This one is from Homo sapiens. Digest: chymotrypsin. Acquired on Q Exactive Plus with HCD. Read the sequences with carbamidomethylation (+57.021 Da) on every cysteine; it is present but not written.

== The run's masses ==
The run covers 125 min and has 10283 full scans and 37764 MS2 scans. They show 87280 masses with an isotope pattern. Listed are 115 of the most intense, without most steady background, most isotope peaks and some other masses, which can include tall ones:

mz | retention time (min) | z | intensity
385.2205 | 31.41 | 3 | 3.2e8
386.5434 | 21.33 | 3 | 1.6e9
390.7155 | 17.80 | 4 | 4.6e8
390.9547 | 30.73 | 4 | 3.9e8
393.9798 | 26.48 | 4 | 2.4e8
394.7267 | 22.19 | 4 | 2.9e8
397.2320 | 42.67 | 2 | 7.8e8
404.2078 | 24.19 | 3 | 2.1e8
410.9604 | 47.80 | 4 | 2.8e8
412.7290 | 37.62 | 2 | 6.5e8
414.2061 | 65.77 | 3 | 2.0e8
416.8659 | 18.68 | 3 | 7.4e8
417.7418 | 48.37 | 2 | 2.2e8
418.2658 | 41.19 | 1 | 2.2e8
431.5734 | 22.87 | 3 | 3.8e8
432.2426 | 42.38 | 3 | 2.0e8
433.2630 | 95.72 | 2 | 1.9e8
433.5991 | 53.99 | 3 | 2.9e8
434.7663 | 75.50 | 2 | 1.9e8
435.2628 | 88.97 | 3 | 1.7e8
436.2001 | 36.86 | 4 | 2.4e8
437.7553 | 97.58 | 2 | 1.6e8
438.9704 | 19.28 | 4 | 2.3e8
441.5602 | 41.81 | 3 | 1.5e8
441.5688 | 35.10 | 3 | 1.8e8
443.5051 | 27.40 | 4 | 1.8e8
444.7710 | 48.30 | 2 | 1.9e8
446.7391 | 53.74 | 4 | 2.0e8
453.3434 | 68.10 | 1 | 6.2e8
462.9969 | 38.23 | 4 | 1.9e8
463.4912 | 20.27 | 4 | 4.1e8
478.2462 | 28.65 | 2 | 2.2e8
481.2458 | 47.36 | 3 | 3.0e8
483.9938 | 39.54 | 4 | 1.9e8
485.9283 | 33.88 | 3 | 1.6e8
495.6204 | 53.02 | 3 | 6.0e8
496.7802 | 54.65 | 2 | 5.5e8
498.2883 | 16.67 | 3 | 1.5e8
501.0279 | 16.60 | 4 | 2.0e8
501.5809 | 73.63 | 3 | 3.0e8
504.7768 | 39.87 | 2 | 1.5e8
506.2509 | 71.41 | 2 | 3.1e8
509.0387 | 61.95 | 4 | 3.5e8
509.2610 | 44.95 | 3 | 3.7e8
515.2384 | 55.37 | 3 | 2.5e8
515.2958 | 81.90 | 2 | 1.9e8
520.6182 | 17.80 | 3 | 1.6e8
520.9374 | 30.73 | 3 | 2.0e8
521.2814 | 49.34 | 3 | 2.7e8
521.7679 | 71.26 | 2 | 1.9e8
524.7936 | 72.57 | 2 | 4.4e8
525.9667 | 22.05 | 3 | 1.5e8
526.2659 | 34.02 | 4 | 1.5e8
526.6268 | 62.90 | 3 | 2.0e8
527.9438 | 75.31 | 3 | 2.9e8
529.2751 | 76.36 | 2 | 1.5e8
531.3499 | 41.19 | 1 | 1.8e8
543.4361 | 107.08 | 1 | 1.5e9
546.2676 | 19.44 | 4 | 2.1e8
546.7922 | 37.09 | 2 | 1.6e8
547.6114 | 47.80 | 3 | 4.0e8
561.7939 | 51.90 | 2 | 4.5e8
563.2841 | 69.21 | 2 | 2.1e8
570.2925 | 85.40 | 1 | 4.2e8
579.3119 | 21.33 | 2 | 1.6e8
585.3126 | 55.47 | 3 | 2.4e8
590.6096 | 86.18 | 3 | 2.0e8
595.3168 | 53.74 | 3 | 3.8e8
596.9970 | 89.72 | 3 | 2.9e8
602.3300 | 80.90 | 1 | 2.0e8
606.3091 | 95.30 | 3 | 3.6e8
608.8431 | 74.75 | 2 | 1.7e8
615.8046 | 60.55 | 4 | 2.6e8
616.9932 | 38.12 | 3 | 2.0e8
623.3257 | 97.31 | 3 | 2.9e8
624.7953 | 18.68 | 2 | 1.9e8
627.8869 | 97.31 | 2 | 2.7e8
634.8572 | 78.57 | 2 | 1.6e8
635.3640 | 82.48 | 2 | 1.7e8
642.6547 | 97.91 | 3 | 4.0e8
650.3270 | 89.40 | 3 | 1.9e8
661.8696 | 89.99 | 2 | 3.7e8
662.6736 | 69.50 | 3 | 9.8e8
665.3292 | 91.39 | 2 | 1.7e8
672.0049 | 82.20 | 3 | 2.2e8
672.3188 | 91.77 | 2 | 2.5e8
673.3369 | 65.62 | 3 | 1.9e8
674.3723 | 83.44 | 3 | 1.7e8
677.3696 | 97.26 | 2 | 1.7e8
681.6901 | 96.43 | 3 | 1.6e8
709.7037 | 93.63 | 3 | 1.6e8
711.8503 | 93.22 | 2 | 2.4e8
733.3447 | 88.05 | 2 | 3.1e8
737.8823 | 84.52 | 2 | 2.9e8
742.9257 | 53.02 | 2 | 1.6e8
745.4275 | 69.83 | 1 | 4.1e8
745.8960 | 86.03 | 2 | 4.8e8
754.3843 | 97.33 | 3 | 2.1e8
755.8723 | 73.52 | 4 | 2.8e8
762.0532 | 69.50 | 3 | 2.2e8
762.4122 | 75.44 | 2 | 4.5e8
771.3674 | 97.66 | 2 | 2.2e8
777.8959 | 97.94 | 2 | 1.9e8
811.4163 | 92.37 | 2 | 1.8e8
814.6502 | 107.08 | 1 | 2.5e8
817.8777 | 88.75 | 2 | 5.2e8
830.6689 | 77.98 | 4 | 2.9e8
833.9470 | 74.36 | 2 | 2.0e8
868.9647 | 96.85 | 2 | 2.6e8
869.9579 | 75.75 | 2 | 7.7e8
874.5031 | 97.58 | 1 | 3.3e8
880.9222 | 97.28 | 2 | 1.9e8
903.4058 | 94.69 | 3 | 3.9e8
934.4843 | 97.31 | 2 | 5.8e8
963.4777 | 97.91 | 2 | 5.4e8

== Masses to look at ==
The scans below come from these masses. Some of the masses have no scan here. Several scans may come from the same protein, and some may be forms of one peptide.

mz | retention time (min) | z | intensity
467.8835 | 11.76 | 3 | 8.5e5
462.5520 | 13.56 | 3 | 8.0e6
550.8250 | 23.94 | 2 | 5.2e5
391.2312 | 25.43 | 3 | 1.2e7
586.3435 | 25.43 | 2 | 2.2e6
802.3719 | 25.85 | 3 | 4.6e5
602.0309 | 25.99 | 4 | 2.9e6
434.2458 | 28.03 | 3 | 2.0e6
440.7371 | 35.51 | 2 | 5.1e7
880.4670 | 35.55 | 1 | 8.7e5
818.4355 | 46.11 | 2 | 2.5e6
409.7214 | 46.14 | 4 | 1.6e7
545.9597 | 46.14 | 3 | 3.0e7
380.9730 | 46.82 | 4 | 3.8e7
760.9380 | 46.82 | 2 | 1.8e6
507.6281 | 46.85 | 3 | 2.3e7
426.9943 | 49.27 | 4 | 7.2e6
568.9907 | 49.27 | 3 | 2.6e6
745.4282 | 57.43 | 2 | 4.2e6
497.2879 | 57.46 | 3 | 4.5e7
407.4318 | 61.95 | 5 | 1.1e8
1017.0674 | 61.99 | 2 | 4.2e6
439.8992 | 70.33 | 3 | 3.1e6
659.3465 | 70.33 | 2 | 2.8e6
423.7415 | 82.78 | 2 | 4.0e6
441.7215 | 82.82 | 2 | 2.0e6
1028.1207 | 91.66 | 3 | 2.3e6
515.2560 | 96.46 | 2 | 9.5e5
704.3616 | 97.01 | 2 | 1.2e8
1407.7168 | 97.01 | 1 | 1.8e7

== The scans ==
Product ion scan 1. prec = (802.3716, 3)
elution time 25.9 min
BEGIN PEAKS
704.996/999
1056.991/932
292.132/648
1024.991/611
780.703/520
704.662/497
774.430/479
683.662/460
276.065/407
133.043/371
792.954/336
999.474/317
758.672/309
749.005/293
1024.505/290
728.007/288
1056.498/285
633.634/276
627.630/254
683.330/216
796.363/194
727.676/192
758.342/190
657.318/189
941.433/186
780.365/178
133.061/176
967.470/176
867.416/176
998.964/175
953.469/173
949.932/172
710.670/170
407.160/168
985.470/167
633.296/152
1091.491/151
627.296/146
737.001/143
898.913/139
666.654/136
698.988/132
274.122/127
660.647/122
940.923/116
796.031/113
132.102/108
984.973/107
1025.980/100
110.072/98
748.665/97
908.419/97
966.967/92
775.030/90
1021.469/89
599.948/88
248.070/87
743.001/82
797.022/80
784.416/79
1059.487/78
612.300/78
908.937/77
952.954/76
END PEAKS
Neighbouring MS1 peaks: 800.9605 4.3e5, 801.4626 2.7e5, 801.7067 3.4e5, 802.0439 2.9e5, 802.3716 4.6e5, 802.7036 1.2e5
Ranking: {"ISHRSTVASCM(+15.99)HRQETVDCL via the M+2 peak": "toss-up"}
From: Calcium/calmodulin-dependent protein kinase type II subunit alpha (CAMK2A, Q9UQM7), if the peptide is right
Peak assignments: 132.102 -> y1, 292.132 -> y2, 407.160 -> y3, 898.913 -> b15 2+, 998.964 -> b17 2+, 1056.498 -> b18 2+, 274.122 -> y2-H2O, 940.923 -> b16-NH3 2+, 780.365 -> precursor-CH4SO 3+, 796.031 -> precursor-NH3 3+, 110.072 -> Imm-H, 133.043 -> Imm-C(cam), 780.703 -> precursor-CH4SO 3+ isotope, 796.363 -> precursor-NH3 3+ isotope, 1056.991 -> b18 2+ isotope

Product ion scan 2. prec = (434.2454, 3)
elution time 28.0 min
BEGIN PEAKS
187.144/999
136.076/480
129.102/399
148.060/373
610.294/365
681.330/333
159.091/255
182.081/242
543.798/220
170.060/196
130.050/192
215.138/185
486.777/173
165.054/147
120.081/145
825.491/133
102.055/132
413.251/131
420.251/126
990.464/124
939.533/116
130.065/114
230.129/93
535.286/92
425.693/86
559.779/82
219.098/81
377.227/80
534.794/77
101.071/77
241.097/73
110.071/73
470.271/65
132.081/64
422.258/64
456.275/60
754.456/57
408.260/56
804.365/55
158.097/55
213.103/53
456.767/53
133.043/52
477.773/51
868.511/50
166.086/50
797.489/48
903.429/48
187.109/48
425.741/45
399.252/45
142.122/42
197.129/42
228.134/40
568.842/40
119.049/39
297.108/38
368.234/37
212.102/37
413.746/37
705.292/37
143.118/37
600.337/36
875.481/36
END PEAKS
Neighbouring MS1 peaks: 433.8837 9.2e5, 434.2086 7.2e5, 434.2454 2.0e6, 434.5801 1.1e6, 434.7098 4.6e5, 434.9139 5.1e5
Ranking: {"TINPSKRITAAE": "toss-up", "TINPAKRITASE": "toss-up"}
Another sequence also explains some of the peaks.
From: Calcium/calmodulin-dependent protein kinase type II subunit alpha (CAMK2A, Q9UQM7), if the peptide is right
Peak assignments, assuming the first: 148.060 -> y1, 219.098 -> y2, 486.777 -> y9 2+, 543.798 -> y10 2+, 600.337 -> y11 2+, 215.138 -> b2, 130.050 -> y1-H2O, 477.773 -> y9-H2O 2+, 534.794 -> y10-H2O 2+, 535.286 -> y10-NH3 2+, 197.129 -> b2-H2O, 187.144 -> a2, 102.055 -> Imm-E

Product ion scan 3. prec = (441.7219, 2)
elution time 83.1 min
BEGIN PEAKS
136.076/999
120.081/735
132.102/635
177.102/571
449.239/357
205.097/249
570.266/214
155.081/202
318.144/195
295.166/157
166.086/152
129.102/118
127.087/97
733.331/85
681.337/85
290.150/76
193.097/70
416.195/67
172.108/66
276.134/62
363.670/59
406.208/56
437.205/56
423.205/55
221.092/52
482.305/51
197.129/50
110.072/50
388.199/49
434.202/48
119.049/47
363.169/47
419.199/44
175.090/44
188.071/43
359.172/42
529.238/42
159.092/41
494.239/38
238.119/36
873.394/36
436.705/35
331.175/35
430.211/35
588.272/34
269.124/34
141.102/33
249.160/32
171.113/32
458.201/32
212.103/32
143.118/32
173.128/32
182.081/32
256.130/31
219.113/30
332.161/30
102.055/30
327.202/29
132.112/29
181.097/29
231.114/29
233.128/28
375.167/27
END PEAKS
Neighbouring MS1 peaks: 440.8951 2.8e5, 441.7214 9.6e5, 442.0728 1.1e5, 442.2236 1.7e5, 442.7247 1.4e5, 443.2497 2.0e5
Ranking: {"GFAGTPGYL": "near certain"}
From: Calcium/calmodulin-dependent protein kinase type II subunit alpha (CAMK2A, Q9UQM7) (or a close relative)
Peak assignments: 132.102 -> y1, 295.166 -> y2, 449.239 -> y4, 205.097 -> b2, 276.134 -> b3, 434.202 -> b5, 588.272 -> b7, 416.195 -> b5-H2O, 570.266 -> b7-H2O, 733.331 -> b8-H2O, 177.102 -> a2, 406.208 -> a5, 127.087 -> internal PG-CO, 155.081 -> internal PG, 193.097 -> internal GY-CO, 219.113 -> internal FA, 221.092 -> internal GY, 238.119 -> internal GTP-H2O, 256.130 -> internal GTP, 318.144 -> internal PGY, 120.081 -> Imm-F, 136.076 -> Imm-Y

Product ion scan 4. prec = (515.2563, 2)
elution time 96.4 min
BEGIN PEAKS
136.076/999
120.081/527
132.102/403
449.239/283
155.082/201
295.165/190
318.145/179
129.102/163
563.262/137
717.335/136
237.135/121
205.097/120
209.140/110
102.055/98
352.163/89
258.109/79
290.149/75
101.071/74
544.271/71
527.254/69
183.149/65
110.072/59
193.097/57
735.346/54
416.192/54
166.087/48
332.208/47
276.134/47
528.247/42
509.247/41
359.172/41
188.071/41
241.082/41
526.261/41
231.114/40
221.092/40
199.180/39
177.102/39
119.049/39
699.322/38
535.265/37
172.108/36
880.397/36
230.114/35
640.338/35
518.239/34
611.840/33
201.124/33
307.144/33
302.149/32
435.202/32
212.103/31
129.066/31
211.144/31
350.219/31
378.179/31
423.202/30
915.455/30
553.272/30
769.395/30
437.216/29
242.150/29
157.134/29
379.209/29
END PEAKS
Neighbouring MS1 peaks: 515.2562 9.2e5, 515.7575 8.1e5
Against scan 3, the neutral mass is about 147.07 Da heavier. The peaks in common include scan 3's y1, y2 and y4. Moved by the same mass: that scan's b2 to 352.163 (b3 here), b3 to 423.202 (b4 here), b7 to 735.346 (b8 here).
Ranking: {"FGFAGTPGYL": "near certain"}
From: Calcium/calmodulin-dependent protein kinase type II subunit alpha (CAMK2A, Q9UQM7) (or a close relative)
Peak assignments: 132.102 -> y1, 295.165 -> y2, 449.239 -> y4, 205.097 -> b2, 352.163 -> b3, 423.202 -> b4, 735.346 -> b8, 563.262 -> b6-H2O, 717.335 -> b8-H2O, 880.397 -> b9-H2O, 177.102 -> a2, 101.071 -> internal AG-CO, 129.066 -> internal AG, 155.082 -> internal PG, 193.097 -> internal GY-CO, 212.103 -> internal AGT-H2O, 221.092 -> internal GY, 230.114 -> internal AGT, 276.134 -> internal GFA, 318.145 -> internal PGY, 120.081 -> Imm-F, 136.076 -> Imm-Y

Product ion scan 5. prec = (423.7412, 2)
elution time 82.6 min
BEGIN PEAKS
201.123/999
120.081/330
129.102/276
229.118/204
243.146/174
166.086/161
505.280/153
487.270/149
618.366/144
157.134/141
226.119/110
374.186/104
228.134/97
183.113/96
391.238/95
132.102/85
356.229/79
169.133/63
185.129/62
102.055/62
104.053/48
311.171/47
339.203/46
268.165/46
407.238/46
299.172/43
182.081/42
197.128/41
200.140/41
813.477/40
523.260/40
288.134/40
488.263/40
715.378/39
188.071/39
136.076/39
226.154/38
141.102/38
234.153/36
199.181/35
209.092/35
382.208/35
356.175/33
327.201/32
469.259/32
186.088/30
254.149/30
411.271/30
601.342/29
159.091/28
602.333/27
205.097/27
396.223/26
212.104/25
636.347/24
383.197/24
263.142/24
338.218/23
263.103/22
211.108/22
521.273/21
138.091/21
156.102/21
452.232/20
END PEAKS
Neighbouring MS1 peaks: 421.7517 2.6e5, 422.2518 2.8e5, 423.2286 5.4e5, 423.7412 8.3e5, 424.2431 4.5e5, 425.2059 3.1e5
Ranking: {"DLINKML": "near certain"}
From: Calcium/calmodulin-dependent protein kinase type II subunit alpha (CAMK2A, Q9UQM7) (or a close relative)
Peak assignments: 132.102 -> y1, 263.142 -> y2, 391.238 -> y3, 505.280 -> y4, 618.366 -> y5, 229.118 -> b2, 715.378 -> b6, 487.270 -> y4-H2O, 601.342 -> y5-NH3, 211.108 -> b2-H2O, 201.123 -> a2, 356.229 -> internal INK, 374.186 -> internal NKM, 104.053 -> Imm-M

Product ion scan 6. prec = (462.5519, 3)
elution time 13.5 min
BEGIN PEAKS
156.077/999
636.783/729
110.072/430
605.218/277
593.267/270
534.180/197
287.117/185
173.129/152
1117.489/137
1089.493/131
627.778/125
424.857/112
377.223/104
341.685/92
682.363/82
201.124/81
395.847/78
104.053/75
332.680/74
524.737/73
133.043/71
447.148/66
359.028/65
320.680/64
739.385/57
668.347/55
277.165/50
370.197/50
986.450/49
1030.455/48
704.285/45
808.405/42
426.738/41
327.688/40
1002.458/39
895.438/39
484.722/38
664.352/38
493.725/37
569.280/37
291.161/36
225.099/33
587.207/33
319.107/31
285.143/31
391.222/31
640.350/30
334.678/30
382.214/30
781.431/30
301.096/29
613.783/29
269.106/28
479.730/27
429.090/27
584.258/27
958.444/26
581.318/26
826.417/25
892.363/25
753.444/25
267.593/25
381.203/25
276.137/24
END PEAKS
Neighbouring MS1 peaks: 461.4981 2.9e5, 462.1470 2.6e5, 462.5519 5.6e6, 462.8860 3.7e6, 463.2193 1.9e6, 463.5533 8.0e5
Ranking: {"ISHRSTVASCMH": "near certain"}
From: Calcium/calmodulin-dependent protein kinase type II subunit alpha (CAMK2A, Q9UQM7)
Peak assignments: 156.077 -> y1, 287.117 -> y2, 447.148 -> y3, 534.180 -> y4, 267.593 -> y4 2+, 605.218 -> y5, 704.285 -> y6, 892.363 -> y8, 524.737 -> y9 2+, 593.267 -> y10 2+, 395.847 -> y10 3+, 636.783 -> y11 2+, 424.857 -> y11 3+, 201.124 -> b2, 581.318 -> b5, 291.161 -> b5 2+, 682.363 -> b6, 341.685 -> b6 2+, 781.431 -> b7, 391.222 -> b7 2+, 426.738 -> b8 2+, 269.106 -> y2-H2O, 587.207 -> y5-H2O, 1030.455 -> y9-H2O, 584.258 -> y10-H2O 2+, 627.778 -> y11-H2O 2+, 664.352 -> b6-H2O, 332.680 -> b6-H2O 2+, 382.214 -> b7-H2O 2+, 173.129 -> a2, 225.099 -> internal SH, 301.096 -> internal ASC-H2O, 319.107 -> internal ASC, 104.053 -> Imm-M, 110.072 -> Imm-H, 133.043 -> Imm-C(cam)

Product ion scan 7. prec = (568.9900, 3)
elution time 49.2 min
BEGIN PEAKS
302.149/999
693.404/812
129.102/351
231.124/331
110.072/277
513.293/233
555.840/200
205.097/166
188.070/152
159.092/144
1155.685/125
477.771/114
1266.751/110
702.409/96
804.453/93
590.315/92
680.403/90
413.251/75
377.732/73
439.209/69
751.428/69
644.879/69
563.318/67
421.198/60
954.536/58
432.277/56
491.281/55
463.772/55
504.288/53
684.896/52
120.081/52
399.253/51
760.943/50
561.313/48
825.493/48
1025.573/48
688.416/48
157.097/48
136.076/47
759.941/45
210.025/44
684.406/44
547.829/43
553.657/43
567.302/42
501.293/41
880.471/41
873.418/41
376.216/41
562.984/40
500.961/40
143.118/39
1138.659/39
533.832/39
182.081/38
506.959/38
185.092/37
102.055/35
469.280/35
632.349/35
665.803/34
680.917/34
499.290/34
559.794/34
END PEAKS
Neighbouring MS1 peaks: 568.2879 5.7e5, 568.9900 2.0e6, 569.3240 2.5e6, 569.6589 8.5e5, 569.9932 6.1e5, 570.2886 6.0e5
Ranking: {"PSKRITAAEALKHPW": "near certain"}
From: Calcium/calmodulin-dependent protein kinase type II subunit alpha (CAMK2A, Q9UQM7)
Peak assignments: 205.097 -> y1, 302.149 -> y2, 439.209 -> y3, 567.302 -> y4, 751.428 -> y6, 376.216 -> y6 2+, 880.471 -> y7, 760.943 -> y13 2+, 804.453 -> y14 2+, 185.092 -> b2, 157.097 -> b3 2+, 377.732 -> b7 2+, 825.493 -> b8, 413.251 -> b8 2+, 954.536 -> b9, 477.771 -> b9 2+, 1025.573 -> b10, 513.293 -> b10 2+, 1138.659 -> b11, 1266.751 -> b12, 702.409 -> b13 2+, 421.198 -> y3-H2O, 504.288 -> b10-H2O 2+, 561.313 -> b11-NH3 2+, 693.404 -> b13-H2O 2+, 562.984 -> precursor-H2O 3+, 563.318 -> precursor-NH3 3+, 102.055 -> Imm-E, 110.072 -> Imm-H, 159.092 -> Imm-W

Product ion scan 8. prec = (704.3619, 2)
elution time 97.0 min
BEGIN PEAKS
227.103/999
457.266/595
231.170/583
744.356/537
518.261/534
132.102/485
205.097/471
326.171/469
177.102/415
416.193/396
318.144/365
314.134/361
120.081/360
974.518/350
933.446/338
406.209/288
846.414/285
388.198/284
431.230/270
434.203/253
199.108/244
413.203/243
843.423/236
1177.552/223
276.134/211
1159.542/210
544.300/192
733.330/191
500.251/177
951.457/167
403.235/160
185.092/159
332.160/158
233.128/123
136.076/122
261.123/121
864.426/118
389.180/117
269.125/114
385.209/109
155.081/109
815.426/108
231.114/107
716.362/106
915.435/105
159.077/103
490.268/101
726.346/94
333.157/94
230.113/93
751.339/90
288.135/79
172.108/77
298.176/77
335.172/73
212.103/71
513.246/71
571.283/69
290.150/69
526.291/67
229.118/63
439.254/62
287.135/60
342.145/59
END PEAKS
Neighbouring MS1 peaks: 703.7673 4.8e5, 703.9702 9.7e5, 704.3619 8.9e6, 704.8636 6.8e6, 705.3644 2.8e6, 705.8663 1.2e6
Relative to scan 3, the neutral mass is about 525.28 Da heavier. Shared peaks include that scan's b2, b3, b5 and y1. Shifted by that mass: that scan's y4 to 974.518 (y9 here).
Ranking: {"GFAGTPGYLSPEVL": "near certain"}
From: Calcium/calmodulin-dependent protein kinase type II subunit alpha (CAMK2A, Q9UQM7) (or a close relative)
Peak assignments: 132.102 -> y1, 231.170 -> y2, 457.266 -> y4, 544.300 -> y5, 974.518 -> y9, 205.097 -> b2, 276.134 -> b3, 333.157 -> b4, 434.203 -> b5, 751.339 -> b8, 864.426 -> b9, 951.457 -> b10, 1177.552 -> b12, 439.254 -> y4-H2O, 526.291 -> y5-H2O, 416.193 -> b5-H2O, 513.246 -> b6-H2O, 733.330 -> b8-H2O, 846.414 -> b9-H2O, 933.446 -> b10-H2O, 1159.542 -> b12-H2O, 177.102 -> a2, 406.209 -> a5, 155.081 -> internal PG, 159.077 -> internal GT, 185.092 -> internal SP, 199.108 -> internal TP, 212.103 -> internal AGT-H2O, 227.103 -> internal PE, 229.118 -> internal EV, 230.113 -> internal AGT, 298.176 -> internal LSP, 314.134 -> internal SPE, 318.144 -> internal PGY, 326.171 -> internal PEV, 413.203 -> internal SPEV, 431.230 -> internal PGYL, 518.261 -> internal PGYLS, 120.081 -> Imm-F, 136.076 -> Imm-Y

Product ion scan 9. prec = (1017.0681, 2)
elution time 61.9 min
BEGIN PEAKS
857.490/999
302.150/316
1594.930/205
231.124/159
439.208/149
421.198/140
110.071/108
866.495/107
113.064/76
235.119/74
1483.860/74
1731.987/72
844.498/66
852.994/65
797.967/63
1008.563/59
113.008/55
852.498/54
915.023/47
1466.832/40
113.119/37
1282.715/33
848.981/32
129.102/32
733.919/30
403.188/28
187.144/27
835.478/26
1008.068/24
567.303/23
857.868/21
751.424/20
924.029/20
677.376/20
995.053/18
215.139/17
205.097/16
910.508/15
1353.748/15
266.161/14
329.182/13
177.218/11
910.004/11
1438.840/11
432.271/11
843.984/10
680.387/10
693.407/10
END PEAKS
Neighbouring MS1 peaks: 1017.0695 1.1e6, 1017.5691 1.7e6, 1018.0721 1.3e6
Ranking: {"TINPAKRITASEALKHPW": "toss-up", "TINPSKRITAAEALKHPW": "toss-up"}
Another sequence also explains some of the peaks.
Peak assignments, assuming the first: 205.097 -> y1, 302.150 -> y2, 439.208 -> y3, 567.303 -> y4, 680.387 -> y5, 751.424 -> y6, 910.004 -> y16 2+, 215.139 -> b2, 329.182 -> b3, 1282.715 -> b12, 1353.748 -> b13, 677.376 -> b13 2+, 1466.832 -> b14, 733.919 -> b14 2+, 1594.930 -> b15, 797.967 -> b15 2+, 1731.987 -> b16, 866.495 -> b16 2+, 915.023 -> b17 2+, 421.198 -> y3-H2O, 857.490 -> b16-H2O 2+, 187.144 -> a2, 1438.840 -> a14, 1008.068 -> precursor-H2O 2+, 1008.563 -> precursor-NH3 2+, 235.119 -> internal HP, 266.161 -> internal KH, 110.071 -> Imm-H, 910.508 -> y16 2+ isotope

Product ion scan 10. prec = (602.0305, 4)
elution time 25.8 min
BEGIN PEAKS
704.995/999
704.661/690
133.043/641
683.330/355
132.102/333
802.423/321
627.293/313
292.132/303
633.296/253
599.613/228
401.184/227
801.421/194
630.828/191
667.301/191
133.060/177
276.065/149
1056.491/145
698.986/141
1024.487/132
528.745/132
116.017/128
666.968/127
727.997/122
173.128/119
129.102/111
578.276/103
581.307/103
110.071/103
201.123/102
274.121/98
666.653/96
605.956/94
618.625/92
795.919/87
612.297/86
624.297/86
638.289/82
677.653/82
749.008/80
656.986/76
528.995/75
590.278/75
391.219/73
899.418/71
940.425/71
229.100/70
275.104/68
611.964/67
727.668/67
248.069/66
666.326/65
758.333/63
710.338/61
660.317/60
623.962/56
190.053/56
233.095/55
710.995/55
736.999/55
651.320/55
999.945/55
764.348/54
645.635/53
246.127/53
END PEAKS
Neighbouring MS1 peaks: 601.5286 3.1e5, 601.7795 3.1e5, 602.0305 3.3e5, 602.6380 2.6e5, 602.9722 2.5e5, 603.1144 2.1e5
Ranking: {"ISHRSTVASCM(+15.99)HRQETVDCL via the M+2 peak": "very likely"}
From: Calcium/calmodulin-dependent protein kinase type II subunit alpha (CAMK2A, Q9UQM7)
Peak assignments: 132.102 -> y1, 292.132 -> y2, 201.123 -> b2, 391.219 -> b7 2+, 599.613 -> b15 3+, 633.296 -> b16 3+, 1056.491 -> b18 2+, 704.661 -> b18 3+, 274.121 -> y2-H2O, 173.128 -> a2, 110.071 -> Imm-H, 133.043 -> Imm-C(cam), 704.995 -> b18 3+ isotope

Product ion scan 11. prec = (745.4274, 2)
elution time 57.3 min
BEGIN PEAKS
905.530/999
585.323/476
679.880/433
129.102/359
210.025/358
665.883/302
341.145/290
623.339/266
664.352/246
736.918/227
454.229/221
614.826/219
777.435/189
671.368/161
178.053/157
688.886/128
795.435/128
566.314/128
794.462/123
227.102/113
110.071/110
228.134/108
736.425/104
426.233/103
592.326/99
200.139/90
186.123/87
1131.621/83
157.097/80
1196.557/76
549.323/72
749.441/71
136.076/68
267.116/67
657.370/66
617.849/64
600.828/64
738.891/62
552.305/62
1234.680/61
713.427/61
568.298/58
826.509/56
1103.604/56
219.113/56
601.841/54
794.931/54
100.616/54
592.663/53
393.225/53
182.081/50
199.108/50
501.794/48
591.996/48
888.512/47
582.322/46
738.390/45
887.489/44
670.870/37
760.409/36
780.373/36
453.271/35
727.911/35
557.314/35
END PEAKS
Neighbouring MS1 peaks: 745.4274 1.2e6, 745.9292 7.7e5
Ranking: {"GVVHRDLKPENLL": "very likely", "GVVHRDLKPENIL": "long shot"}
Mass alone cannot separate the I and L versions.
From: Calcium/calmodulin-dependent protein kinase type II subunit alpha (CAMK2A, Q9UQM7) (or a close relative)
Peak assignments, assuming the first: 585.323 -> y5, 713.427 -> y6, 826.509 -> y7, 1234.680 -> y10, 617.849 -> y10 2+, 157.097 -> b2, 393.225 -> b4, 549.323 -> b5, 664.352 -> b6, 777.435 -> b7, 905.530 -> b8, 453.271 -> b8 2+, 501.794 -> b9 2+, 1131.621 -> b10, 566.314 -> b10 2+, 623.339 -> b11 2+, 679.880 -> b12 2+, 568.298 -> y5-NH3, 760.409 -> b7-NH3, 888.512 -> b8-NH3, 557.314 -> b10-H2O 2+, 614.826 -> b11-NH3 2+, 670.870 -> b12-H2O 2+, 671.368 -> b12-NH3 2+, 129.102 -> a2, 749.441 -> a7, 736.425 -> precursor-H2O 2+, 736.918 -> precursor-NH3 2+, 199.108 -> internal PE-CO, 200.139 -> internal NL-CO, 227.102 -> internal PE, 228.134 -> internal NL, 341.145 -> internal PEN, 454.229 -> internal PENL, 110.071 -> Imm-H

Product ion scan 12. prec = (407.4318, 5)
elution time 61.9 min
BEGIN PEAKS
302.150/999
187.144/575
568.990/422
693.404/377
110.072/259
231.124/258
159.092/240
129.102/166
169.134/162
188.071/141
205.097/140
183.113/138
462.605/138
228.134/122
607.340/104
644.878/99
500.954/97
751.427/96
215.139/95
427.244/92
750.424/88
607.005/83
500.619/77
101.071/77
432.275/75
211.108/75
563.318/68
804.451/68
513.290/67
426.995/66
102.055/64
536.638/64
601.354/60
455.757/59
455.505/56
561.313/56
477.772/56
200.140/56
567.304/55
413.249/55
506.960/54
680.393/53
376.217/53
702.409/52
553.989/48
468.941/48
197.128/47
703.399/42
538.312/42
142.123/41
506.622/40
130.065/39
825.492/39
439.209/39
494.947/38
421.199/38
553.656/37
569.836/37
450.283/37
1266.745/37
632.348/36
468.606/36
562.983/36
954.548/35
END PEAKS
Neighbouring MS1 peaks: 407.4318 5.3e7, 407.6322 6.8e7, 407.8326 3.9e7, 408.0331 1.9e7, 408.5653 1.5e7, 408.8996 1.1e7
Ranking: {"TINPAKRITASEALKHPW": "toss-up", "TINPSKRITAAEALKHPW": "toss-up"}
Another sequence also explains some of the peaks.
Peak assignments, assuming the first: 205.097 -> y1, 302.150 -> y2, 439.209 -> y3, 567.304 -> y4, 680.393 -> y5, 751.427 -> y6, 376.217 -> y6 2+, 804.451 -> y14 2+, 536.638 -> y14 3+, 568.990 -> y15 3+, 607.005 -> y16 3+, 215.139 -> b2, 421.199 -> y3-H2O, 197.128 -> b2-H2O, 187.144 -> a2, 200.140 -> internal AK, 228.134 -> internal IN, 450.283 -> internal ALKH, 102.055 -> Imm-E, 110.072 -> Imm-H, 159.092 -> Imm-W, 607.340 -> y16 3+ isotope

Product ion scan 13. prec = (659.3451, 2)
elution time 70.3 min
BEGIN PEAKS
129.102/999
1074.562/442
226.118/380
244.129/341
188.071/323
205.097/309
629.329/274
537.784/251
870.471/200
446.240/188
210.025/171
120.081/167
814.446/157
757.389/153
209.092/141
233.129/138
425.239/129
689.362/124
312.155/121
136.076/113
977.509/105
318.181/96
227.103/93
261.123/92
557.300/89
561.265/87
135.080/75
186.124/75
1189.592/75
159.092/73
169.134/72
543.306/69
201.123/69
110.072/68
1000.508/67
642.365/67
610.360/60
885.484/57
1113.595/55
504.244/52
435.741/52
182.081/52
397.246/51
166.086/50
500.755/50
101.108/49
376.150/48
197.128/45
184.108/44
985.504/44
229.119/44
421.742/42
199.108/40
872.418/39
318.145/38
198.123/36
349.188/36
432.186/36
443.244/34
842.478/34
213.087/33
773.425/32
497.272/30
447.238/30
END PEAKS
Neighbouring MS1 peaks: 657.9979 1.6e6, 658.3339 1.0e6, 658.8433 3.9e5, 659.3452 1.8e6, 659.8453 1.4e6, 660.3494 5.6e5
Ranking: {"KDPYGKPVDIW": "toss-up", "KDPYGKPVDLW": "toss-up"}
Mass alone cannot separate the I and L versions.
From: Calcium/calmodulin-dependent protein kinase type II subunit alpha (CAMK2A, Q9UQM7) (or a close relative)
Peak assignments, assuming the first: 205.097 -> y1, 318.181 -> y2, 629.329 -> y5, 814.446 -> y7, 977.509 -> y8, 1074.562 -> y9, 537.784 -> y9 2+, 1189.592 -> y10, 244.129 -> b2, 504.244 -> b4, 561.265 -> b5, 689.362 -> b6, 885.484 -> b8, 443.244 -> b8 2+, 1000.508 -> b9, 500.755 -> b9 2+, 1113.595 -> b10, 557.300 -> b10 2+, 226.118 -> b2-H2O, 227.103 -> b2-NH3, 101.108 -> a1, 169.134 -> internal PV-CO, 186.124 -> internal GK, 197.128 -> internal PV, 201.123 -> internal DI-CO, 213.087 -> internal DP, 229.119 -> internal DI, 233.129 -> internal PY-CO, 261.123 -> internal PY, 312.155 -> internal PVD, 318.145 -> internal PYG, 349.188 -> internal YGK, 376.150 -> internal DPY, 425.239 -> internal PVDI, 446.240 -> internal PYGK, 642.365 -> internal PYGKPV, 136.076 -> Imm-Y, 159.092 -> Imm-W

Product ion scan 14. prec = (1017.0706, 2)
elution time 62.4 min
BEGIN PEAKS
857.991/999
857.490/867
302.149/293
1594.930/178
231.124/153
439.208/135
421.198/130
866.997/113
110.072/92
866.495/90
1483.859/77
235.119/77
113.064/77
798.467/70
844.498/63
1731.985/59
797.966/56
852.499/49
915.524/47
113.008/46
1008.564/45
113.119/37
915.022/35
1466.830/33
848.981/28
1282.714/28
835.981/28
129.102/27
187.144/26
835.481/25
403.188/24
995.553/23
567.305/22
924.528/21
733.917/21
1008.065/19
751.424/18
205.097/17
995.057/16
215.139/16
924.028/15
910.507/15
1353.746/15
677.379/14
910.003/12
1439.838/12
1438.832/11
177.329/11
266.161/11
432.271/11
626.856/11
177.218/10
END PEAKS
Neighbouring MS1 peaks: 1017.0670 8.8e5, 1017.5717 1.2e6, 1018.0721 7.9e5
Ranking: {"TINPAKRITASEALKHPW": "toss-up", "TINPSKRITAAEALKHPW": "toss-up"}
Another sequence also explains some of the peaks.
Peak assignments, assuming the first: 205.097 -> y1, 302.149 -> y2, 439.208 -> y3, 567.305 -> y4, 751.424 -> y6, 910.003 -> y16 2+, 215.139 -> b2, 1282.714 -> b12, 1353.746 -> b13, 677.379 -> b13 2+, 1466.830 -> b14, 733.917 -> b14 2+, 1594.930 -> b15, 797.966 -> b15 2+, 1731.985 -> b16, 866.495 -> b16 2+, 915.022 -> b17 2+, 421.198 -> y3-H2O, 857.490 -> b16-H2O 2+, 187.144 -> a2, 1438.832 -> a14, 1008.065 -> precursor-H2O 2+, 235.119 -> internal HP, 266.161 -> internal KH, 110.072 -> Imm-H, 798.467 -> b15 2+ isotope, 857.991 -> b16-H2O 2+ isotope, 866.997 -> b16 2+ isotope, 910.507 -> y16 2+ isotope, 915.524 -> b17 2+ isotope, 1008.564 -> precursor-H2O 2+ isotope, 1439.838 -> a14 isotope

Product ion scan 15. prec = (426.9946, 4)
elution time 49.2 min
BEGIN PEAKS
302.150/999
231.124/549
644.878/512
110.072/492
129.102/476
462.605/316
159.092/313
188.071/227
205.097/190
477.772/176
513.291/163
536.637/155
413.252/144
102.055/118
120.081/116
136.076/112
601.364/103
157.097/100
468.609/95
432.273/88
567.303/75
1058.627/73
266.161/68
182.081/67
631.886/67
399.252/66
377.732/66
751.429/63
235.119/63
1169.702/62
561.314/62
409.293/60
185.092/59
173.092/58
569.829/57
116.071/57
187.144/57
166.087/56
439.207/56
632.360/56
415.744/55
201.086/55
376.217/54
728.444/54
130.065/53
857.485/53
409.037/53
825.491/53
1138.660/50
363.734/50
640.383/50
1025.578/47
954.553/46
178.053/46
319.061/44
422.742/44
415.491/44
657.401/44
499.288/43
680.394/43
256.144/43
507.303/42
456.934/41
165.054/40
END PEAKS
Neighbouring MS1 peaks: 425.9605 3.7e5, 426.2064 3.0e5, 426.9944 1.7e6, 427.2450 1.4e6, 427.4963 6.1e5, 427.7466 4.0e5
The same neutral mass as scan 7, in a different charge state and at about the same time. Recurring here: that scan's b10 2+, b11, y1, y2, y3, y4, y6 and y6 2+.
Ranking: {"PSKRITAAEALKHPW": "likely", "PAKRITASEALKHPW": "long shot"}
Another sequence also explains some of the peaks.
From: Calcium/calmodulin-dependent protein kinase type II subunit alpha (CAMK2A, Q9UQM7), if the peptide is right
Peak assignments, assuming the first: 205.097 -> y1, 302.150 -> y2, 439.207 -> y3, 567.303 -> y4, 680.394 -> y5, 751.429 -> y6, 376.217 -> y6 2+, 536.637 -> y14 3+, 185.092 -> b2, 157.097 -> b3 2+, 377.732 -> b7 2+, 825.491 -> b8, 413.252 -> b8 2+, 477.772 -> b9 2+, 1025.578 -> b10, 513.291 -> b10 2+, 1138.660 -> b11, 569.829 -> b11 2+, 468.609 -> b13 3+, 561.314 -> b11-NH3 2+, 422.742 -> precursor-NH3 4+, 173.092 -> internal TA, 201.086 -> internal AE, 235.119 -> internal HP, 266.161 -> internal KH, 102.055 -> Imm-E, 110.072 -> Imm-H, 159.092 -> Imm-W

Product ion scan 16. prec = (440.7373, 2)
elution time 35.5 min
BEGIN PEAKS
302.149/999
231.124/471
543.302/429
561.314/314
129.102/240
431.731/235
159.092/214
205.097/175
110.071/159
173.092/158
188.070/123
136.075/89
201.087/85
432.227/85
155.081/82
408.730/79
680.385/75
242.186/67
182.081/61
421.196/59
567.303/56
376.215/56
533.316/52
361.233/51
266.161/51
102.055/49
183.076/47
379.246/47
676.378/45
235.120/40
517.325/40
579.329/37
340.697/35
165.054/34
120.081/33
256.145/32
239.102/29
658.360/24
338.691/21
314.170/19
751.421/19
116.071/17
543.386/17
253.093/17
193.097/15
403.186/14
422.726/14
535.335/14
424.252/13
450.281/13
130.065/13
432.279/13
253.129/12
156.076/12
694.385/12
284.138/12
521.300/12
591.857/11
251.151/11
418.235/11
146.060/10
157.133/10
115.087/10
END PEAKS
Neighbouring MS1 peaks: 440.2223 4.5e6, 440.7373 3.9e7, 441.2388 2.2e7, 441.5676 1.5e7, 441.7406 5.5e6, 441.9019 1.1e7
Against scan 7, the neutral mass is about 824.49 Da lighter. The peaks in common include that scan's y1, y2, y4, y6 and y6 2+. Shifted by that mass: scan 7's b10 to 201.087 (b2 here), b11 to 314.170 (b3 here).
Ranking: {"EALKHPW": "near certain"}
From: Calcium/calmodulin-dependent protein kinase type II subunit alpha (CAMK2A, Q9UQM7) (or a close relative)
Peak assignments: 205.097 -> y1, 302.149 -> y2, 567.303 -> y4, 680.385 -> y5, 340.697 -> y5 2+, 751.421 -> y6, 376.215 -> y6 2+, 201.087 -> b2, 314.170 -> b3, 579.329 -> b5, 676.378 -> b6, 338.691 -> b6 2+, 284.138 -> y2-H2O, 421.196 -> y3-H2O, 183.076 -> b2-H2O, 424.252 -> b4-H2O, 561.314 -> b5-H2O, 658.360 -> b6-H2O, 102.055 -> a1, 173.092 -> a2, 431.731 -> precursor-H2O 2+, 432.227 -> precursor-NH3 2+, 235.120 -> internal HP, 242.186 -> internal LK, 266.161 -> internal KH, 379.246 -> internal LKH, 450.281 -> internal ALKH, 110.071 -> Imm-H, 159.092 -> Imm-W

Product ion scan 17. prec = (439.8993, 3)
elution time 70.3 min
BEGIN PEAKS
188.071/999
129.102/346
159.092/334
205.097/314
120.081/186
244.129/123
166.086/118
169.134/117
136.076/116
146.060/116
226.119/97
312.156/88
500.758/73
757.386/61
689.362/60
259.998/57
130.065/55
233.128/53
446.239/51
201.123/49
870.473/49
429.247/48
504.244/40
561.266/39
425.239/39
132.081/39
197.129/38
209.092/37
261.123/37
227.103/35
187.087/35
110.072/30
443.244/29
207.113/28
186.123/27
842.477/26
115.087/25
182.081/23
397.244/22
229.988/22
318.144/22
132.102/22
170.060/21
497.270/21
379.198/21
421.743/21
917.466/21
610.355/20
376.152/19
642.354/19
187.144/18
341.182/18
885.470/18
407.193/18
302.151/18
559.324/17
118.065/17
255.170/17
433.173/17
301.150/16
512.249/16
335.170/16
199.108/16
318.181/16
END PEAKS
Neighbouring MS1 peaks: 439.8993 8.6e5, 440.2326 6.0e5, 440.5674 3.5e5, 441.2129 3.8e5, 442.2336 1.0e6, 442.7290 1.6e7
Ranking: {"KDPYGKPVDIW": "toss-up", "KDPYGKPVDLW": "toss-up"}
Mass alone cannot separate the I and L versions.
From: Calcium/calmodulin-dependent protein kinase type II subunit alpha (CAMK2A, Q9UQM7) (or a close relative)
Peak assignments, assuming the first: 205.097 -> y1, 318.181 -> y2, 244.129 -> b2, 341.182 -> b3, 504.244 -> b4, 561.266 -> b5, 689.362 -> b6, 443.244 -> b8 2+, 500.758 -> b9 2+, 187.087 -> y1-H2O, 226.119 -> b2-H2O, 227.103 -> b2-NH3, 312.156 -> internal PVD, 318.144 -> internal PYG, 376.152 -> internal DPY, 425.239 -> internal PVDI, 433.173 -> internal DPYG, 446.239 -> internal PYGK, 136.076 -> Imm-Y, 159.092 -> Imm-W

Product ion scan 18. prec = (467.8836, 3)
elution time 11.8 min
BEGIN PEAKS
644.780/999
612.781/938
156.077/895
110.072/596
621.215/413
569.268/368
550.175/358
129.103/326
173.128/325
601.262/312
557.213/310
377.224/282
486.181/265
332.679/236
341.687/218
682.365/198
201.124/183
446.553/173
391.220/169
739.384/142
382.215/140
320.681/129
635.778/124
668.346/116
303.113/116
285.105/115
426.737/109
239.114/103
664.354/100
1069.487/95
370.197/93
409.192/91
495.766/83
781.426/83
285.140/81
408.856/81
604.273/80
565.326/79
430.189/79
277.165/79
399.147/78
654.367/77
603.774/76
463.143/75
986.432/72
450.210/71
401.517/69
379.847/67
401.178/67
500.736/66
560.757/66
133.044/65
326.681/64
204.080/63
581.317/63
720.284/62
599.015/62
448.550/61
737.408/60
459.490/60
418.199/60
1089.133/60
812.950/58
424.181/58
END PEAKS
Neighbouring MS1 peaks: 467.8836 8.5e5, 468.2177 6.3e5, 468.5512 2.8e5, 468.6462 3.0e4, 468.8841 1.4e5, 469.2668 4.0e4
Compared with scan 6, the neutral mass is about 16.00 Da heavier. Shared peaks include that scan's b2, b5, b6, b6 2+, b7, b7 2+, b8 2+ and y1. Moved by the same mass: scan 6's y2 to 303.113, y3 to 463.143, y4 to 550.175, y5 to 621.215, y6 to 720.284.
Ranking: {"ISHRSTVASCM(+15.99)H": "near certain"}
From: Calcium/calmodulin-dependent protein kinase type II subunit alpha (CAMK2A, Q9UQM7)
Peak assignments: 156.077 -> y1, 303.113 -> y2, 463.143 -> y3, 550.175 -> y4, 621.215 -> y5, 720.284 -> y6, 601.262 -> y10 2+, 401.178 -> y10 3+, 644.780 -> y11 2+, 430.189 -> y11 3+, 201.124 -> b2, 581.317 -> b5, 682.365 -> b6, 341.687 -> b6 2+, 781.426 -> b7, 391.220 -> b7 2+, 426.737 -> b8 2+, 239.114 -> y2-CH4SO, 285.105 -> y2-H2O, 399.147 -> y3-CH4SO, 486.181 -> y4-CH4SO, 557.213 -> y5-CH4SO, 569.268 -> y10-CH4SO 2+, 612.781 -> y11-CH4SO 2+, 635.778 -> y11-H2O 2+, 664.354 -> b6-H2O, 332.679 -> b6-H2O 2+, 382.215 -> b7-H2O 2+, 173.128 -> a2, 654.367 -> a6, 446.553 -> precursor-CH4SO 3+, 110.072 -> Imm-H, 133.044 -> Imm-C(cam)

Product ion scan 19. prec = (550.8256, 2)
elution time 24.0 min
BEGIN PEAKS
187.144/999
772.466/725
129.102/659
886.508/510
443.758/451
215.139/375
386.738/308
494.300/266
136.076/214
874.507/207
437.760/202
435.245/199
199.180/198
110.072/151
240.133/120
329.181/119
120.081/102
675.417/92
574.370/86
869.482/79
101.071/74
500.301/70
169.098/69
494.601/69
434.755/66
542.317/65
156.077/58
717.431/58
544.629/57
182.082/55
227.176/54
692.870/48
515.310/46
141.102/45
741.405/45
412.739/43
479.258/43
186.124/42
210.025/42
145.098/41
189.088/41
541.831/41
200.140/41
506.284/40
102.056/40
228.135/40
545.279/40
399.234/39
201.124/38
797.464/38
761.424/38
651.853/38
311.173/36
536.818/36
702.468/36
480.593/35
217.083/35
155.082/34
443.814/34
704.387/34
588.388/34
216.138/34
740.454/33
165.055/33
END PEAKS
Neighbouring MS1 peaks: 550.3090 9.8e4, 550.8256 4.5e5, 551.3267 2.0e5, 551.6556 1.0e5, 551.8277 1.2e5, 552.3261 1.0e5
Ranking: {"TINPSKRITA": "near certain"}
From: Calcium/calmodulin-dependent protein kinase type II subunit alpha (CAMK2A, Q9UQM7)
Peak assignments: 588.388 -> y5, 675.417 -> y6, 772.466 -> y7, 386.738 -> y7 2+, 886.508 -> y8, 443.758 -> y8 2+, 500.301 -> y9 2+, 215.139 -> b2, 329.181 -> b3, 797.464 -> b7, 399.234 -> b7 2+, 869.482 -> y8-NH3, 434.755 -> y8-H2O 2+, 435.245 -> y8-NH3 2+, 311.173 -> b3-H2O, 187.144 -> a2, 200.140 -> internal IN-CO, 228.135 -> internal IN

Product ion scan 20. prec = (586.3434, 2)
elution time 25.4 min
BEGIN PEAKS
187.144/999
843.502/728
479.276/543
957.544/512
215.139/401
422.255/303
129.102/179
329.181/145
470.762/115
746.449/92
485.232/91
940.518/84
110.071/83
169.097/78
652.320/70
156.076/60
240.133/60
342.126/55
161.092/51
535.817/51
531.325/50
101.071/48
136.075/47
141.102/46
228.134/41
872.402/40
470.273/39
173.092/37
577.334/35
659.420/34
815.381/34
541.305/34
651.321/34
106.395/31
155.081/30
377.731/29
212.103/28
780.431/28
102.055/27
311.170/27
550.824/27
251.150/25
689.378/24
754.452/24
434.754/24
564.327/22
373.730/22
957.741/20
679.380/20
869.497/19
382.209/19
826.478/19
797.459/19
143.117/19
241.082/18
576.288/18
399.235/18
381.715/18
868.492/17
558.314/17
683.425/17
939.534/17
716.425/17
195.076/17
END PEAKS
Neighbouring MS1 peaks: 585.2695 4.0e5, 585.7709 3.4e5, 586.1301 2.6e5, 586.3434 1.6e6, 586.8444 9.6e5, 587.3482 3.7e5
Against scan 19, this peptide measures about 71.04 Da heavier. The peaks in common include scan 19's b2, b3, b7 and b7 2+. Moved by the same mass, divided by the ion's charge: that scan's y5 to 659.420 (y6 here), y6 to 746.449 (y7 here), y7 to 843.502 (y8 here), y7 2+ to 422.255 (y8 2+ here), y8 to 957.544 (y9 here).
Ranking: {"TINPSKRITAA": "near certain"}
From: Calcium/calmodulin-dependent protein kinase type II subunit alpha (CAMK2A, Q9UQM7)
Peak assignments: 161.092 -> y2, 531.325 -> y5, 659.420 -> y6, 746.449 -> y7, 373.730 -> y7 2+, 843.502 -> y8, 422.255 -> y8 2+, 957.544 -> y9, 479.276 -> y9 2+, 535.817 -> y10 2+, 215.139 -> b2, 329.181 -> b3, 797.459 -> b7, 399.235 -> b7 2+, 826.478 -> y8-NH3, 939.534 -> y9-H2O, 940.518 -> y9-NH3, 470.273 -> y9-H2O 2+, 470.762 -> y9-NH3 2+, 311.170 -> b3-H2O, 780.431 -> b7-NH3, 187.144 -> a2, 577.334 -> precursor-H2O 2+, 155.081 -> internal TA-H2O, 173.092 -> internal TA, 212.103 -> internal NP, 228.134 -> internal IN

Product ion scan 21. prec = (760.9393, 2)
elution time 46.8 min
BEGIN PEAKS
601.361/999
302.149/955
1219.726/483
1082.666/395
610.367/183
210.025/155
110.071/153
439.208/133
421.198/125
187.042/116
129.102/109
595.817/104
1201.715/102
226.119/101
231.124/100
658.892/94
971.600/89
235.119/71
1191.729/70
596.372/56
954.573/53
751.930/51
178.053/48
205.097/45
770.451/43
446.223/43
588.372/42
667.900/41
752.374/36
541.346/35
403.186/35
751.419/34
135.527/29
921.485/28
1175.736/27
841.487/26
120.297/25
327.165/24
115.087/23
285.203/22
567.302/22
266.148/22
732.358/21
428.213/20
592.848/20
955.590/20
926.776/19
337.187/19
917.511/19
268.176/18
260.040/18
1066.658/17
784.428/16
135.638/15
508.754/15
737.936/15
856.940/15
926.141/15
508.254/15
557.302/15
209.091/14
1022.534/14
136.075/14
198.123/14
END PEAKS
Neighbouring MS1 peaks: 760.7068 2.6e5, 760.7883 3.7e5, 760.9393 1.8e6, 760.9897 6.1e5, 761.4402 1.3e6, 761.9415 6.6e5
Relative to scan 7, the neutral mass is about 184.08 Da lighter. Recurring here: scan 7's y1, y2, y3, y4 and y6. Moved by the same mass, divided by the ion's charge: scan 7's b9 to 770.451 (b7 here), b10 to 841.487 (b8 here), b11 to 954.573 (b9 here), b12 to 1082.666 (b10 here), b13 2+ to 610.367 (b11 2+ here).
Ranking: {"KRITAAEALKHPW": "near certain"}
From: Calcium/calmodulin-dependent protein kinase type II subunit alpha (CAMK2A, Q9UQM7)
Peak assignments: 205.097 -> y1, 302.149 -> y2, 439.208 -> y3, 567.302 -> y4, 751.419 -> y6, 1022.534 -> y9, 285.203 -> b2, 770.451 -> b7, 841.487 -> b8, 954.573 -> b9, 1082.666 -> b10, 1219.726 -> b11, 610.367 -> b11 2+, 658.892 -> b12 2+, 421.198 -> y3-H2O, 268.176 -> b2-NH3, 1201.715 -> b11-H2O, 601.361 -> b11-H2O 2+, 1191.729 -> a11, 751.930 -> precursor-H2O 2+, 235.119 -> internal HP, 110.071 -> Imm-H

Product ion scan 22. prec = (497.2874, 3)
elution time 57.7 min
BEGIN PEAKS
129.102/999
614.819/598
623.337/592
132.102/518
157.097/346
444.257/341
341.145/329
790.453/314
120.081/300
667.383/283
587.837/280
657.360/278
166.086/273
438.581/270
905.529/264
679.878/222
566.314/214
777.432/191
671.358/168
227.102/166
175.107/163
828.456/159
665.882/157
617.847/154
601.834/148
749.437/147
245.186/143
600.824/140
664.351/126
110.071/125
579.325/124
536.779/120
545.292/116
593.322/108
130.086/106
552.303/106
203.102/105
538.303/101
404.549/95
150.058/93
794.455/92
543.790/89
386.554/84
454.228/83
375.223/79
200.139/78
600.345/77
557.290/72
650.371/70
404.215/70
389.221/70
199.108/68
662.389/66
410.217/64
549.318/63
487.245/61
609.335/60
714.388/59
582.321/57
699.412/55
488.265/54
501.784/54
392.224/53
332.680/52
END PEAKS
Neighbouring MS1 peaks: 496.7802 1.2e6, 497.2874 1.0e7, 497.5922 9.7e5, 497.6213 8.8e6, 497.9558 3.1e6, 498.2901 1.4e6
Same neutral mass as scan 11, at another charge and at about the same time. Shared peaks include scan 11's b2, b6, b7, b8, b10 2+, b11 2+, b12 2+ and y10 2+.
Ranking: {"GVVHRDLKPENLL": "very likely", "GVVHRDLKPENIL": "long shot"}
Mass alone cannot separate the I and L versions.
From: Calcium/calmodulin-dependent protein kinase type II subunit alpha (CAMK2A, Q9UQM7) (or a close relative)
Peak assignments, assuming the first: 132.102 -> y1, 245.186 -> y2, 488.265 -> y4, 617.847 -> y10 2+, 667.383 -> y11 2+, 157.097 -> b2, 664.351 -> b6, 332.680 -> b6 2+, 777.432 -> b7, 389.221 -> b7 2+, 905.529 -> b8, 566.314 -> b10 2+, 623.337 -> b11 2+, 679.878 -> b12 2+, 609.335 -> y10-NH3 2+, 614.819 -> b11-NH3 2+, 129.102 -> a2, 749.437 -> a7, 199.108 -> internal PE-CO, 227.102 -> internal PE, 341.145 -> internal PEN, 454.228 -> internal PENL, 110.071 -> Imm-H

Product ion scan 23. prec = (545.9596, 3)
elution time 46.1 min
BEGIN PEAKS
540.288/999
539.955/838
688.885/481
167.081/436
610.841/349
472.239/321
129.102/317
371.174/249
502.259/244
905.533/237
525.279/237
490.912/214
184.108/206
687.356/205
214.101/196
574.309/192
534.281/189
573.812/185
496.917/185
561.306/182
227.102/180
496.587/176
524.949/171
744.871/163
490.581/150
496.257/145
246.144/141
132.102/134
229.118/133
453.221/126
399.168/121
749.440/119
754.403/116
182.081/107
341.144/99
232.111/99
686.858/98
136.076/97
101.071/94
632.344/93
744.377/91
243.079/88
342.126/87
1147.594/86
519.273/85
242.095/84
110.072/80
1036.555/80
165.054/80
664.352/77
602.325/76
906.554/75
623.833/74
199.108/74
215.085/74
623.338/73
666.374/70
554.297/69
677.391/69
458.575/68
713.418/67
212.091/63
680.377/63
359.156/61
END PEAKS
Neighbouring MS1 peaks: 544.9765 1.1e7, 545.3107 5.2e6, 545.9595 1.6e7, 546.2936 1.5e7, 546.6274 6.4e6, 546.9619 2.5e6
Ranking: {"QMGVVHRDLKPENL": "near certain"}
From: Calcium/calmodulin-dependent protein kinase type II subunit alpha (CAMK2A, Q9UQM7) (or a close relative)
Peak assignments: 132.102 -> y1, 246.144 -> y2, 472.239 -> y4, 713.418 -> y6, 561.306 -> y9 2+, 610.841 -> y10 2+, 688.885 -> y12 2+, 754.403 -> y13 2+, 229.118 -> y2-NH3, 602.325 -> y10-NH3 2+, 680.377 -> y12-NH3 2+, 242.095 -> b2-H2O, 243.079 -> b2-NH3, 399.168 -> b4-NH3, 453.221 -> b8-H2O 2+, 1147.594 -> b10-NH3, 573.812 -> b10-H2O 2+, 574.309 -> b10-NH3 2+, 686.858 -> b12-H2O 2+, 687.356 -> b12-NH3 2+, 744.377 -> b13-NH3 2+, 101.071 -> a1, 232.111 -> a2, 539.955 -> precursor-H2O 3+, 540.288 -> precursor-NH3 3+, 199.108 -> internal PE-CO, 227.102 -> internal PE, 341.144 -> internal PEN, 110.072 -> Imm-H

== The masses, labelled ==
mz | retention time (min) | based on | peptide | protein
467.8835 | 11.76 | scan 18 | ISHRSTVASCM(+15.99)H | CAMK2A
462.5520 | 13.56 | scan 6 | ISHRSTVASCMH | CAMK2A
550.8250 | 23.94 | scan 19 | TINPSKRITA | CAMK2A
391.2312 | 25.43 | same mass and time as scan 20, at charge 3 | TINPSKRITAA | CAMK2A
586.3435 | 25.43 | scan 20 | TINPSKRITAA | CAMK2A
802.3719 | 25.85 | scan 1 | ISHRSTVASCM(+15.99)HRQETVDCL via the M+2 peak (uncertain) | CAMK2A, if the peptide is right
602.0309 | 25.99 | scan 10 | ISHRSTVASCM(+15.99)HRQETVDCL via the M+2 peak | CAMK2A
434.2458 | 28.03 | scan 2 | TINPSKRITAAE (uncertain) | CAMK2A, if the peptide is right
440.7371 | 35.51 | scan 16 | EALKHPW | CAMK2A (or a close relative)
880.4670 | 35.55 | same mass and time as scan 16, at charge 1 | EALKHPW | CAMK2A (or a close relative)
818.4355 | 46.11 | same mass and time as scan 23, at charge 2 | QMGVVHRDLKPENL | CAMK2A (or a close relative)
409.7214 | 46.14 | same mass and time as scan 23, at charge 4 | QMGVVHRDLKPENL | CAMK2A (or a close relative)
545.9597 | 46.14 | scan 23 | QMGVVHRDLKPENL | CAMK2A (or a close relative)
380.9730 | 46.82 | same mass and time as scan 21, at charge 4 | KRITAAEALKHPW | CAMK2A
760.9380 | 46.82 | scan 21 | KRITAAEALKHPW | CAMK2A
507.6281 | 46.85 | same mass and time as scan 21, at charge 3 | KRITAAEALKHPW | CAMK2A
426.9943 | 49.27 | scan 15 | PSKRITAAEALKHPW (uncertain) | CAMK2A, if the peptide is right
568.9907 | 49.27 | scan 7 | PSKRITAAEALKHPW | CAMK2A
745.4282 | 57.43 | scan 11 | GVVHRDLKPENLL | CAMK2A (or a close relative)
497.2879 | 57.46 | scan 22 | GVVHRDLKPENLL | CAMK2A (or a close relative)
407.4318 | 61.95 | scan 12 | TINPAKRITASEALKHPW (only a guess) | -
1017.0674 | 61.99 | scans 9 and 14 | TINPAKRITASEALKHPW (only a guess) | -
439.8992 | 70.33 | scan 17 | KDPYGKPVDIW (I or L uncertain) | CAMK2A (or a close relative)
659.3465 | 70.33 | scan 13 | KDPYGKPVDIW (I or L uncertain) | CAMK2A (or a close relative)
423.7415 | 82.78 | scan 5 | DLINKML | CAMK2A (or a close relative)
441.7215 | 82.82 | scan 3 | GFAGTPGYL | CAMK2A (or a close relative)
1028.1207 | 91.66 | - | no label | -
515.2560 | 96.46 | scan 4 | FGFAGTPGYL | CAMK2A (or a close relative)
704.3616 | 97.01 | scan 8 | GFAGTPGYLSPEVL | CAMK2A (or a close relative)
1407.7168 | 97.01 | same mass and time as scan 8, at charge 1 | GFAGTPGYLSPEVL | CAMK2A (or a close relative)

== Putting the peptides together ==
- Scans 3, 4, 5, 6, 7, 8, 10, 11, 13, 16, 17, 18, 19, 20, 21, 22 and 23: 14 peptides of Calcium/calmodulin-dependent protein kinase type II subunit alpha (CAMK2A, Q9UQM7). These scans cover residues 128-142, 171-185, 187-197 and 246-290 of its 478 residues. 8 of the peptides could also come from a close relative. Scans 1, 2 and 15 may belong here too.